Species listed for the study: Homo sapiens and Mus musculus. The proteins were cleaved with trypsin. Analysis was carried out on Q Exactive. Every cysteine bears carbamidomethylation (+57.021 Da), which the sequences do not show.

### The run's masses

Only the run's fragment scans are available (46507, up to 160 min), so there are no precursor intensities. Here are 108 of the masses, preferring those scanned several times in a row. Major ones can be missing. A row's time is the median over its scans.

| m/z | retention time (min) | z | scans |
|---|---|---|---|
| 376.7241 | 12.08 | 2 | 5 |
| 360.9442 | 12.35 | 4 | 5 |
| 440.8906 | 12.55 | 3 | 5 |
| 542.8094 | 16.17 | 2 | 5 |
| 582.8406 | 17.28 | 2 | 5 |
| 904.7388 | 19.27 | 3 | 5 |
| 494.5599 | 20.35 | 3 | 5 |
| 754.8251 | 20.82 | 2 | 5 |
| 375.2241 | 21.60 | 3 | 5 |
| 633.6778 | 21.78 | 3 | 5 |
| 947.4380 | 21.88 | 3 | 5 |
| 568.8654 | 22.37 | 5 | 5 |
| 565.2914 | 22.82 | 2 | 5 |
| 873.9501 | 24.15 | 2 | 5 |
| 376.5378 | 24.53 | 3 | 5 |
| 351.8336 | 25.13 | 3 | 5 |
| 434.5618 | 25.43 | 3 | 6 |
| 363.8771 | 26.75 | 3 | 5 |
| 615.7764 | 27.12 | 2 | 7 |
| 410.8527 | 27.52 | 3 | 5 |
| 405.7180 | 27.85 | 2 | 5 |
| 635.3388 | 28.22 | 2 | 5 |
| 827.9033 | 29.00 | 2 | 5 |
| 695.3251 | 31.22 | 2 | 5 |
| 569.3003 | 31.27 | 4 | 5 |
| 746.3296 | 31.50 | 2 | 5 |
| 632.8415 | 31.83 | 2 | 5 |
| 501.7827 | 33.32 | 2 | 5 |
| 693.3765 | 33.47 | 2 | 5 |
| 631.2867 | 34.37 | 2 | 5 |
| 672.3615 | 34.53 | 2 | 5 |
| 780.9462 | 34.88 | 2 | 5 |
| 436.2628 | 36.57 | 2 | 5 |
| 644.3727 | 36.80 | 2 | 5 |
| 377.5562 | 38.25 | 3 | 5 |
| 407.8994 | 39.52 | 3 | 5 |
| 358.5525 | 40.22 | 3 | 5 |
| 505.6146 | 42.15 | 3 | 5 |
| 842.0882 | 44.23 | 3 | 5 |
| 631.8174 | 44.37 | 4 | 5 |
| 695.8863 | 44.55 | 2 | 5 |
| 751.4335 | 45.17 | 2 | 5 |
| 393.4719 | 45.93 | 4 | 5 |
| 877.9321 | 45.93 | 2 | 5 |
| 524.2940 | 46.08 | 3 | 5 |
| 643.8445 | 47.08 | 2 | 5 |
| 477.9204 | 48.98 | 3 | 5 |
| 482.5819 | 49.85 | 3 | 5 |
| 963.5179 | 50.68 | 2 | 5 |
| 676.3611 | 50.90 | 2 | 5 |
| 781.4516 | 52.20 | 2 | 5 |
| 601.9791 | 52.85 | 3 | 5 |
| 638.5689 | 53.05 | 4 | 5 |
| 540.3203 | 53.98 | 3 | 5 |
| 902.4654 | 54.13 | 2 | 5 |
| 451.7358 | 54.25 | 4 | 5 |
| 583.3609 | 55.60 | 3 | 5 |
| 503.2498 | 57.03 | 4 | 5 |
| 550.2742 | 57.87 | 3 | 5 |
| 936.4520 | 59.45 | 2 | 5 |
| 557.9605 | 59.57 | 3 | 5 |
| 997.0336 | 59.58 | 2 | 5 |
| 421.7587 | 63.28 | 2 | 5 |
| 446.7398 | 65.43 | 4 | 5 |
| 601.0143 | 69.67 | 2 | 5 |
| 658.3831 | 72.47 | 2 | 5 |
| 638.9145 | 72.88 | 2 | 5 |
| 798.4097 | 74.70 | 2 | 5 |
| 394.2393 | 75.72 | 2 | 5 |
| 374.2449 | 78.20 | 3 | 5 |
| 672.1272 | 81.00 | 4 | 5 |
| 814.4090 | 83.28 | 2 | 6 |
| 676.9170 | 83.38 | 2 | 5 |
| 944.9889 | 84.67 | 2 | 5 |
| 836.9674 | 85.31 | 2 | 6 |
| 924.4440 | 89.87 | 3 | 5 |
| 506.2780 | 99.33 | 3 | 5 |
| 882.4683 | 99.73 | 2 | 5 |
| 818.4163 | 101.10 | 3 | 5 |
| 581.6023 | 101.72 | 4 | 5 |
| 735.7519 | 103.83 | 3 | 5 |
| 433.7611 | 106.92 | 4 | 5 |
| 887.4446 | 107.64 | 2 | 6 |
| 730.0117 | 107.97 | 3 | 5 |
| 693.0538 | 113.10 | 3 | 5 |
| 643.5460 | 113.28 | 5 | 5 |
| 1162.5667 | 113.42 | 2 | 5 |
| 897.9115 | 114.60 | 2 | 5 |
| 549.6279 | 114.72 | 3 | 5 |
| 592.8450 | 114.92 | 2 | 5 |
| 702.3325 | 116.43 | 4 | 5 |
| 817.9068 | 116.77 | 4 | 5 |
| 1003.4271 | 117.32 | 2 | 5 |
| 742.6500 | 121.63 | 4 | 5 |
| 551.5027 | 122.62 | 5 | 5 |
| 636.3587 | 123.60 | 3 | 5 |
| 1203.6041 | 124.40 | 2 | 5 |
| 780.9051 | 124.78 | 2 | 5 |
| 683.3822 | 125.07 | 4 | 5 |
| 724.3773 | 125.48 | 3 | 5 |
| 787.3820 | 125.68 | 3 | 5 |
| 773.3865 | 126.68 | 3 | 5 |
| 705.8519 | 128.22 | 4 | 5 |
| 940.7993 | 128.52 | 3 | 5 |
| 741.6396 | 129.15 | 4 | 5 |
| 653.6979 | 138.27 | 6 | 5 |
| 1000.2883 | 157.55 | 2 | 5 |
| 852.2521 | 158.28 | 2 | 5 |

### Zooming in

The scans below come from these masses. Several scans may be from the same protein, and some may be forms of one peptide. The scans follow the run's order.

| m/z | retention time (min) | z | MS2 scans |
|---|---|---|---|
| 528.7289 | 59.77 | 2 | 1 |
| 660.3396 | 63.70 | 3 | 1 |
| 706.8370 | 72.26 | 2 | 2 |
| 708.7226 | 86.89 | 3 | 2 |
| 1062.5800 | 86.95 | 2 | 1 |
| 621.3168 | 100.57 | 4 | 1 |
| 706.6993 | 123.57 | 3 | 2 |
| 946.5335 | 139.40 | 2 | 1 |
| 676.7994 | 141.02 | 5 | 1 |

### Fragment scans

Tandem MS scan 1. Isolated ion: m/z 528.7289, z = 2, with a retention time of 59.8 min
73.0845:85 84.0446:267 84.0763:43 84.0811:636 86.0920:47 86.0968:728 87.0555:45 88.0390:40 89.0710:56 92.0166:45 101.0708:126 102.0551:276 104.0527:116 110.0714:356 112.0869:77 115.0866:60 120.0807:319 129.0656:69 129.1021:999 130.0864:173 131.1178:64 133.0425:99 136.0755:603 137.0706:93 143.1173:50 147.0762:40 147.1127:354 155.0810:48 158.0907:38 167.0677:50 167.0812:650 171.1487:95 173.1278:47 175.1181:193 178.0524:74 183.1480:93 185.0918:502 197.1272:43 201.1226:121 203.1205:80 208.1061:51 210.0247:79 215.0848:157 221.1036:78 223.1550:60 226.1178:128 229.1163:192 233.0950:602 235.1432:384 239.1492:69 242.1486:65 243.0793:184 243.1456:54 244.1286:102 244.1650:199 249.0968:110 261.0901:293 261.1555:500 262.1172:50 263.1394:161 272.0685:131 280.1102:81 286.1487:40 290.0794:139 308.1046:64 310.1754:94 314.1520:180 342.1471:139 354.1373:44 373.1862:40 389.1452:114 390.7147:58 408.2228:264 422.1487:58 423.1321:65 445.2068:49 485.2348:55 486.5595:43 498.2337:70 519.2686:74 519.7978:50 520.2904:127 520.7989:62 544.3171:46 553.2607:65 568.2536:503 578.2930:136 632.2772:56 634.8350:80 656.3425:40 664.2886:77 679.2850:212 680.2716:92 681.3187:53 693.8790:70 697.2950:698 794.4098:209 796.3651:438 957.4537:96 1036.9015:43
Peptide matches: {"EMVECFNK": "99%"}
From: Delta(3,5)-Delta(2,4)-dienoyl-CoA isomerase, mitochondrial (ECH1, Q13011)
Assigned peaks: 84.0446 is Imm-E-H2O; 84.0811 is Imm-K-NH3; 87.0555 is Imm-N; 102.0551 is a1; 104.0527 is Imm-M; 120.0807 is Imm-F; 129.1021 is y1-H2O; 130.0864 is y1-NH3; 133.0425 is Imm-C(cam); 147.1127 is y1; 233.0950 is a2; 243.0793 is b2-H2O; 243.1456 is y2-H2O; 244.1286 is y2-NH3; 261.0901 is b2; 261.1555 is y2; 342.1471 is b3-H2O; 408.2228 is y3; 422.1487 is int CFN; 568.2536 is y4; 679.2850 is y5-H2O; 680.2716 is y5-NH3; 697.2950 is y5; 796.3651 is y6

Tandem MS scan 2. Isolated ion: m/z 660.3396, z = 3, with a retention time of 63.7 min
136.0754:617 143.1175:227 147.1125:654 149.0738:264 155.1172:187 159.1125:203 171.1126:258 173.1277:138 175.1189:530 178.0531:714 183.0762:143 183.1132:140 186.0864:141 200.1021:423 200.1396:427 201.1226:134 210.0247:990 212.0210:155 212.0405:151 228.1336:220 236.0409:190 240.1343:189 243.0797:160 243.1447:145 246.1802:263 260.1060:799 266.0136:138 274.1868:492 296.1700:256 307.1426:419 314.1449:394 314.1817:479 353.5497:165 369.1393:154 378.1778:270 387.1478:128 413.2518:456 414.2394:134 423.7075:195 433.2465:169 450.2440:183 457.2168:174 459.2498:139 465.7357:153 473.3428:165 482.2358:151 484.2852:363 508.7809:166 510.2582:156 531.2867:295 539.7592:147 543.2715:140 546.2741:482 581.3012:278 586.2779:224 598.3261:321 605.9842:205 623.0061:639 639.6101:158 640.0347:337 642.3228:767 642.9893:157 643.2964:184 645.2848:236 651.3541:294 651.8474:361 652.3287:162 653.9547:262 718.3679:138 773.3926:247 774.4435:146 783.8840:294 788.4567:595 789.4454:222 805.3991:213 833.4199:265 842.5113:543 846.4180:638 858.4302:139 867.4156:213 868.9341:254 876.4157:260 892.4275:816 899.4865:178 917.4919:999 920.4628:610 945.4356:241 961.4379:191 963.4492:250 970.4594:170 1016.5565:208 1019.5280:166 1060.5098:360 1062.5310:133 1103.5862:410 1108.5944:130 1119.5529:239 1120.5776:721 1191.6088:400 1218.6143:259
Peptide matches: {"GGKAVANYDSVEEGEKVVK": "99%"}
From: Peroxisomal multifunctional enzyme type 2 (HSD17B4, P51659)
Assigned peaks: 136.0754 is Imm-Y; 147.1125 is y1; 173.1277 is y3 2+; 243.1447 is b3; 246.1802 is y2; 296.1700 is b4-H2O; 314.1817 is b4; 413.2518 is b5; 450.2440 is y8-H2O 2+; 459.2498 is y8 2+; 473.3428 is y4; 484.2852 is b6; 508.7809 is y9 2+; 581.3012 is b7-NH3; 598.3261 is b7; 783.8840 is y14 2+; 788.4567 is y7; 833.4199 is y15 2+; 867.4156 is b17 2+; 868.9341 is y16 2+; 876.4157 is b9; 899.4865 is y8-H2O; 917.4919 is y8; 945.4356 is b10-H2O; 963.4492 is b10; 1016.5565 is y9; 1062.5310 is b11; 1103.5862 is y10; 1218.6143 is y11
Probably mixed in: KATVFLNPAACK, charge 2, m/z 660.36; its peaks: 200.1396 is b2; 307.1426 is y2; 378.1778 is y3; 773.3926 is y7; 774.4435 is b7; 920.4628 is y8; 1019.5280 is y9; 1120.5776 is y10; 1191.6088 is y11

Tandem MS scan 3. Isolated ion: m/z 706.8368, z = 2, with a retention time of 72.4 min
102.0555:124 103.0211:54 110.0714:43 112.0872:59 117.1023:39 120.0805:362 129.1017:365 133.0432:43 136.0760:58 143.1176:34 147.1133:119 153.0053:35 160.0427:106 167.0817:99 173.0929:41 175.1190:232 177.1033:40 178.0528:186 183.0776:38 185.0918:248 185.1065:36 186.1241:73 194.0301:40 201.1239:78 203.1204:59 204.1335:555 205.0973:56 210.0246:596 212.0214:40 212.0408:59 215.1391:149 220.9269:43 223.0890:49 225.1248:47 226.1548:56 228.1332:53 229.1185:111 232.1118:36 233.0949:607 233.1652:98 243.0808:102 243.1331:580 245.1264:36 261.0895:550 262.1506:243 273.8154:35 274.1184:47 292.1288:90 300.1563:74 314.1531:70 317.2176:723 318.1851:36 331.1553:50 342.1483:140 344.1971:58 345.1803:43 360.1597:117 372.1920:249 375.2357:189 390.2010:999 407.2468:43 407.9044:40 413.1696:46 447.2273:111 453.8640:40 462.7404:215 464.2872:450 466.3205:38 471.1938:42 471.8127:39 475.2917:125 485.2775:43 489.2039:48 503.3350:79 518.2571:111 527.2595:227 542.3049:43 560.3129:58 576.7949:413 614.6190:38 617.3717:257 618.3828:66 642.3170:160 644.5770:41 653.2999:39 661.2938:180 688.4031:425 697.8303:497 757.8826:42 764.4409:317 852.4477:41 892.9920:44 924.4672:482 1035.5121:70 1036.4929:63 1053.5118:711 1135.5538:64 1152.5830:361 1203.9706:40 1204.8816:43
Compared with scan 1, the neutral mass is about 356.22 Da heavier. Shared peaks include that scan's b2. Moved by the same mass: that scan's y1 to 503.3350 (y4 here), y2 to 617.3717 (y5 here), y3 to 764.4409 (y6 here), y4 to 924.4672 (y7 here), y5 to 1053.5118 (y8 here).
Peptide matches: {"EMVECFNKISR": "99%"}
From: Delta(3,5)-Delta(2,4)-dienoyl-CoA isomerase, mitochondrial (ECH1, Q13011)
Assigned peaks: 102.0555 is a1; 112.0872 is Imm-R-NH3; 120.0805 is Imm-F; 133.0432 is Imm-C(cam); 175.1190 is y1; 201.1239 is int IS; 229.1185 is int VE; 233.0949 is a2; 243.0808 is b2-H2O; 245.1264 is y2-NH3; 261.0895 is b2; 262.1506 is y2; 342.1483 is b3-H2O; 360.1597 is b3; 375.2357 is y3; 462.7404 is y7 2+; 471.1938 is b4-H2O; 489.2039 is b4; 503.3350 is y4; 518.2571 is y8-H2O 2+; 527.2595 is y8 2+; 576.7949 is y9 2+; 617.3717 is y5; 642.3170 is y10 2+; 697.8303 is precursor-H2O 2+; 764.4409 is y6; 924.4672 is y7; 1035.5121 is y8-H2O; 1036.4929 is y8-NH3; 1053.5118 is y8; 1135.5538 is y9-NH3; 1152.5830 is y9

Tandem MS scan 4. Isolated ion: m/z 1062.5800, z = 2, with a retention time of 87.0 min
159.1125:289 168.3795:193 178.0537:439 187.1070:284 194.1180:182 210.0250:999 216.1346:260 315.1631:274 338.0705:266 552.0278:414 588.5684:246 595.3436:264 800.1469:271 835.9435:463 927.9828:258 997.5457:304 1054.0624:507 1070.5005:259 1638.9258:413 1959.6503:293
Peptide matches: {"SVQATTENKELKTVTFSKL": "60%"}
From: Delta(3,5)-Delta(2,4)-dienoyl-CoA isomerase, mitochondrial (ECH1, Q13011), if the peptide is right
Assigned peaks: 159.1125 is a2; 187.1070 is b2; 315.1631 is b3; 595.3436 is y5; 1054.0624 is precursor-NH3 2+; 1070.5005 is b10-H2O

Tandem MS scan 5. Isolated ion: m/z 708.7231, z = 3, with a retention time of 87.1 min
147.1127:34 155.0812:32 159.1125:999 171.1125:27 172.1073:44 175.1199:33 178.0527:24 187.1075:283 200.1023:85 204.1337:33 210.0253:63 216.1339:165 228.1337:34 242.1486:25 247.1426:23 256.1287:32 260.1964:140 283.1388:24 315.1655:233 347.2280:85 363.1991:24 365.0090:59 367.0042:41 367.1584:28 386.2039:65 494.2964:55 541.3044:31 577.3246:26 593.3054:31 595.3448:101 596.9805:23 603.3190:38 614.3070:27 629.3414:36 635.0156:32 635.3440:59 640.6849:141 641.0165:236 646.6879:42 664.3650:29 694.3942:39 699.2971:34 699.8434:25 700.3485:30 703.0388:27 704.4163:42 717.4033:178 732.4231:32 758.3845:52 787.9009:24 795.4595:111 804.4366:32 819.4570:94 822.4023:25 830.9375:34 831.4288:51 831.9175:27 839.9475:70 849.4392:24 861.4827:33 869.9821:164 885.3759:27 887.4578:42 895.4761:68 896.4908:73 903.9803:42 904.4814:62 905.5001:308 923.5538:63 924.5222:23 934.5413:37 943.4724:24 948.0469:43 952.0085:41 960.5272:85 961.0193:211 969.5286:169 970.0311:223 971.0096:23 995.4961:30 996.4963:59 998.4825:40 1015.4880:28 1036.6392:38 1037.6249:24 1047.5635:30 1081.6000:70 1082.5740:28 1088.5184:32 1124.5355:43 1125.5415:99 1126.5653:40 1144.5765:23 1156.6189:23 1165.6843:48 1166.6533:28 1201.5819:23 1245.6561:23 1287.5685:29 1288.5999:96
Peptide matches: {"SVQATTENKELKTVTFSKL": "99%"}
From: Delta(3,5)-Delta(2,4)-dienoyl-CoA isomerase, mitochondrial (ECH1, Q13011)
Assigned peaks: 159.1125 is a2; 172.1073 is int QA-CO; 187.1075 is b2; 200.1023 is int QA; 216.1339 is int SK; 228.1337 is int VQ; 260.1964 is y2; 315.1655 is b3; 347.2280 is y3; 363.1991 is int FSK; 386.2039 is b4; 494.2964 is y4; 595.3448 is y5; 646.6879 is y17 3+; 704.4163 is y12 2+; 795.4595 is y7; 819.4570 is y14 2+; 869.9821 is y15 2+; 896.4908 is y16-H2O 2+; 905.5001 is y16 2+; 923.5538 is y8; 960.5272 is y17-H2O 2+; 961.0193 is y17-NH3 2+; 969.5286 is y17 2+; 970.0311 is y17 2+ 13C; 1036.6392 is y9; 1088.5184 is b10; 1165.6843 is y10

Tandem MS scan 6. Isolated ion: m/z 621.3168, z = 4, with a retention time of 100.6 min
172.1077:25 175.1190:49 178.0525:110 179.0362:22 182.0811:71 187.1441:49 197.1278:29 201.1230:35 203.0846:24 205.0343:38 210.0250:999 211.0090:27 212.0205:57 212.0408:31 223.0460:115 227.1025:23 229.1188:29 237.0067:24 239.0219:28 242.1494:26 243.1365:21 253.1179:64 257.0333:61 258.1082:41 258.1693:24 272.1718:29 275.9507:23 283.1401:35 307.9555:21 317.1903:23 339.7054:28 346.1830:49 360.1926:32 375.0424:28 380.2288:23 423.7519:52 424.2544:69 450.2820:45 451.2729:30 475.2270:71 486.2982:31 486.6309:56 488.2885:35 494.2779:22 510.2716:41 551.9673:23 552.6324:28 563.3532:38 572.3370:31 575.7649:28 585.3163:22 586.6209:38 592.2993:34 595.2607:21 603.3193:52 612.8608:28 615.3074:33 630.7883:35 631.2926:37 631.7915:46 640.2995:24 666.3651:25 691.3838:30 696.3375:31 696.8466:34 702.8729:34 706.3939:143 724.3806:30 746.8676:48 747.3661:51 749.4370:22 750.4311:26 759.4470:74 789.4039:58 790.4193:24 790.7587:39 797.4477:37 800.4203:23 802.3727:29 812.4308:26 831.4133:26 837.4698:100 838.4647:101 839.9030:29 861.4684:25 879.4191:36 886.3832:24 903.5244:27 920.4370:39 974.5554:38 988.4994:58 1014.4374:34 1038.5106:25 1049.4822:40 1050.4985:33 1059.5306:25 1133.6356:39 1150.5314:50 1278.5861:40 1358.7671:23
Peptide matches: {"FAKPVYPGQTLQTEMWKEGNR at M+2": "98%"}
From: Peroxisomal multifunctional enzyme type 2 (HSD17B4, P51659)
Assigned peaks: 175.1190 is y1; 272.1718 is b5 2+; 346.1830 is y3; 475.2270 is y4; 575.7649 is y9 2+; 585.3163 is y5-H2O; 592.2993 is y15 3+; 603.3193 is y5; 630.7883 is y10-H2O 2+; 631.2926 is y10-NH3 2+; 631.7915 is y10-NH3 2+ 13C; 696.3375 is y11 2+; 706.3939 is b6; 746.8676 is y12 2+; 747.3661 is y12 2+ 13C; 789.4039 is y6; 802.3727 is y13-NH3 2+; 879.4191 is y15-NH3 2+; 920.4370 is y7; 1049.4822 is y8; 1059.5306 is b18-NH3 2+; 1150.5314 is y9; 1278.5861 is y10

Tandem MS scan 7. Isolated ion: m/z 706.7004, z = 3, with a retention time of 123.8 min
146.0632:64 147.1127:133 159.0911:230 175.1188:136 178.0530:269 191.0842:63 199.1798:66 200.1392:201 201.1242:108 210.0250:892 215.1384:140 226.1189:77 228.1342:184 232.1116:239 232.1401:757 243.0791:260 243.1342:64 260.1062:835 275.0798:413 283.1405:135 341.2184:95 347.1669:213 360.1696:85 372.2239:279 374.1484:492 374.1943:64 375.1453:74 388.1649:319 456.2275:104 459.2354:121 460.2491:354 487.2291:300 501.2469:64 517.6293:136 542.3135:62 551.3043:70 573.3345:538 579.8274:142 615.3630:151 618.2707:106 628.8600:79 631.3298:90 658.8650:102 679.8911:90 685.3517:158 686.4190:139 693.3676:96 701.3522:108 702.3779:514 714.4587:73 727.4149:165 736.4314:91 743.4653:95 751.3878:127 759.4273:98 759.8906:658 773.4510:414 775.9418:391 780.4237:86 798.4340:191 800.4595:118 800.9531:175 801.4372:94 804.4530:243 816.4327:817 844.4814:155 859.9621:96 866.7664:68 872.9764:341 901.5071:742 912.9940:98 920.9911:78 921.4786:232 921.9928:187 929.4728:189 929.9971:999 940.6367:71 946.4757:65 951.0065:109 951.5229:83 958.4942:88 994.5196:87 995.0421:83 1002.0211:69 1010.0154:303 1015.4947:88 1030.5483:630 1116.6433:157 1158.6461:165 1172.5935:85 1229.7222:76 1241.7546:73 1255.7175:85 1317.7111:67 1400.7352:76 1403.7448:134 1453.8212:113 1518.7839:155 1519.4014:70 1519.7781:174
Peptide matches: {"VCNLIDSGTKEGASILLDGR": "99%"}
From: Methylmalonate-semialdehyde/malonate-semialdehyde dehydrogenase [acylating], mitochondrial (ALDH6A1, Q02252)
Assigned peaks: 175.1188 is y1; 200.1392 is int NL-CO; 201.1242 is int SI; 228.1342 is int NL; 232.1116 is a2; 232.1401 is y2; 260.1062 is b2; 275.0798 is int CN; 341.2184 is int NLI; 347.1669 is y3; 374.1484 is b3; 388.1649 is int CNL; 459.2354 is a4; 460.2491 is y4; 487.2291 is b4; 501.2469 is int CNLI; 573.3345 is y5; 579.8274 is y11 2+; 658.8650 is y13 2+; 686.4190 is y6; 693.3676 is y14-H2O 2+; 702.3779 is y14 2+; 759.8906 is y15 2+; 773.4510 is y7; 816.4327 is y16 2+; 844.4814 is y8; 872.9764 is y17 2+; 901.5071 is y9; 920.9911 is y18-H2O 2+; 921.4786 is y18-NH3 2+; 929.9971 is y18 2+; 1010.0154 is y19 2+; 1030.5483 is y10; 1158.6461 is y11; 1403.7448 is y14; 1518.7839 is y15; 1519.7781 is y15 13C
Probably mixed in: GSKSPDLLMYQGPPDTAEIIKTLPQK, charge 4, m/z 707.63; its peaks: 147.1127 is y1; 372.2239 is y3; 685.3517 is b7; 798.4340 is b8; 929.4728 is b9; 1453.8212 is y13

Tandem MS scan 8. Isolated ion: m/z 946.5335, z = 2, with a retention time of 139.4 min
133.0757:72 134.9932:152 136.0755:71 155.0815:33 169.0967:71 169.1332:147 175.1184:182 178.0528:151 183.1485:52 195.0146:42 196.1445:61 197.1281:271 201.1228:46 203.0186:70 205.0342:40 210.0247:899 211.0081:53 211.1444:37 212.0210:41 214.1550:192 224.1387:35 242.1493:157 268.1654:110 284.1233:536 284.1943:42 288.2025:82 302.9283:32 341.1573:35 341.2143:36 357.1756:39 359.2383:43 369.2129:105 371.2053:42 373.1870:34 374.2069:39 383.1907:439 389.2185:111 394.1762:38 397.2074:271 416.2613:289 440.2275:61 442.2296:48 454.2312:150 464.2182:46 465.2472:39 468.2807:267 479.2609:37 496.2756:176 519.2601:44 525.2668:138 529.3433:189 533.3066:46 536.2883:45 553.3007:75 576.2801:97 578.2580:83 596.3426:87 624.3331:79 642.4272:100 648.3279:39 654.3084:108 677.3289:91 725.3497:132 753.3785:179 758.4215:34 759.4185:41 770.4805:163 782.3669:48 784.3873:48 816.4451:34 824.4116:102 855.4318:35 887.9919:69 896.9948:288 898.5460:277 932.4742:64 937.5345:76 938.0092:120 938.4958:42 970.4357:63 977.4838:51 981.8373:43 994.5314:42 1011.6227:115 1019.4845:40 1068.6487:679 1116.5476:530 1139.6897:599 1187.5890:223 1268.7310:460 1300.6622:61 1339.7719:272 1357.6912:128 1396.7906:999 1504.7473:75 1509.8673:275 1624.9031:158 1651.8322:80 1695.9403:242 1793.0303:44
Peptide matches: {"VPADLGAEAGLQQLLGALR": "99%"}
From: Sepiapterin reductase (SPR, P35270)
Assigned peaks: 169.0967 is int PA; 169.1332 is a2; 175.1184 is y1; 197.1281 is b2; 268.1654 is b3; 284.1233 is int PAD; 284.1943 is int LLG; 288.2025 is y2; 357.1756 is int ADLG; 359.2383 is y3; 383.1907 is b4; 397.2074 is int PADL; 416.2613 is y4; 454.2312 is int PADLG; 468.2807 is a5; 496.2756 is b5; 525.2668 is int PADLGA; 529.3433 is y5; 553.3007 is b6; 596.3426 is a7; 624.3331 is b7; 642.4272 is y6; 753.3785 is b8; 770.4805 is y7; 824.4116 is b9; 887.9919 is y18-H2O 2+; 896.9948 is y18 2+; 898.5460 is y8; 937.5345 is precursor-H2O 2+; 938.0092 is precursor-NH3 2+; 994.5314 is b11; 1011.6227 is y9; 1068.6487 is y10; 1139.6897 is y11; 1268.7310 is y12; 1339.7719 is y13; 1396.7906 is y14; 1509.8673 is y15; 1624.9031 is y16; 1695.9403 is y17
Probably mixed in: QIFFGLAPGWVVNMADK, charge 2, m/z 946.99; its peaks: 242.1493 is b2; 389.2185 is b3; 464.2182 is y4; 536.2883 is b4; 578.2580 is y5; 677.3289 is y6; 1116.5476 is y10; 1187.5890 is y11; 1300.6622 is y12; 1357.6912 is y13; 1651.8322 is y15

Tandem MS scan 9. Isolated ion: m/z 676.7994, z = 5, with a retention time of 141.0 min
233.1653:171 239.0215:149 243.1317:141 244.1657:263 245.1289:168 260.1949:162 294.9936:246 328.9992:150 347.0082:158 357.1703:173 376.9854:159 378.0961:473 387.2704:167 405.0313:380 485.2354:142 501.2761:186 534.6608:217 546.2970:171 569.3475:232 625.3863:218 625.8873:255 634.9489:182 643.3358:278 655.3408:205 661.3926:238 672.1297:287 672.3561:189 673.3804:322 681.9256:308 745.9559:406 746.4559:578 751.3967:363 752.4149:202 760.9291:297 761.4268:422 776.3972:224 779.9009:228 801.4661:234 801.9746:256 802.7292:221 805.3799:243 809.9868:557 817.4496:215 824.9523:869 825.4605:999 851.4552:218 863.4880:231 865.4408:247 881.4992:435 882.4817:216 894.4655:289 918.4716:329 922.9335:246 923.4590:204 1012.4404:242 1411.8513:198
Peptide matches: {"SGLRVVRVPADLGAEAGLQQLLGALRELPRPK": "60%"}
From: Sepiapterin reductase (SPR, P35270), if the peptide is right
Assigned peaks: 244.1657 is y2; 625.3863 is y11 2+; 625.8873 is y11 2+ 13C; 673.3804 is b20 3+; 681.9256 is y12 2+; 745.9559 is y13 2+; 746.4559 is y13 2+ 13C; 752.4149 is b15-NH3 2+; 760.9291 is b15 2+; 761.4268 is b15 2+ 13C; 801.4661 is y14-NH3 2+; 801.9746 is y14-NH3 2+ 13C; 809.9868 is y14 2+; 824.9523 is b17 2+; 825.4605 is b17 2+ 13C; 881.4992 is b18 2+

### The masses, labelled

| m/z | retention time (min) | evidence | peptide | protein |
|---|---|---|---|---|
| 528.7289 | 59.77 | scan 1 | EMVECFNK | ECH1 |
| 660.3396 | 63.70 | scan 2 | GGKAVANYDSVEEGEKVVK | HSD17B4 |
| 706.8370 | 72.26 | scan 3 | EMVECFNKISR | ECH1 |
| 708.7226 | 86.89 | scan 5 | SVQATTENKELKTVTFSKL | ECH1 |
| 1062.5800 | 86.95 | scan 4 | SVQATTENKELKTVTFSKL (uncertain) | ECH1, if the peptide is right |
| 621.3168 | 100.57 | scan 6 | FAKPVYPGQTLQTEMWKEGNR at M+2 | HSD17B4 |
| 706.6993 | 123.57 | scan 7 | VCNLIDSGTKEGASILLDGR | ALDH6A1 |
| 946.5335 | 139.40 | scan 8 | VPADLGAEAGLQQLLGALR | SPR |
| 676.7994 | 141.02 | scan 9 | SGLRVVRVPADLGAEAGLQQLLGALRELPRPK (uncertain) | SPR, if the peptide is right |

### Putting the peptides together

- Scans 1, 3 and 5: 3 peptides of Delta(3,5)-Delta(2,4)-dienoyl-CoA isomerase, mitochondrial (ECH1, Q13011). These scans cover residues 88-98 and 310-328 of its 328 residues. Scan 4 may belong here too.
- Scans 2 and 6: 2 peptides of Peroxisomal multifunctional enzyme type 2 (HSD17B4, P51659). These scans cover residues 66-84 and 563-583 of its 736 residues.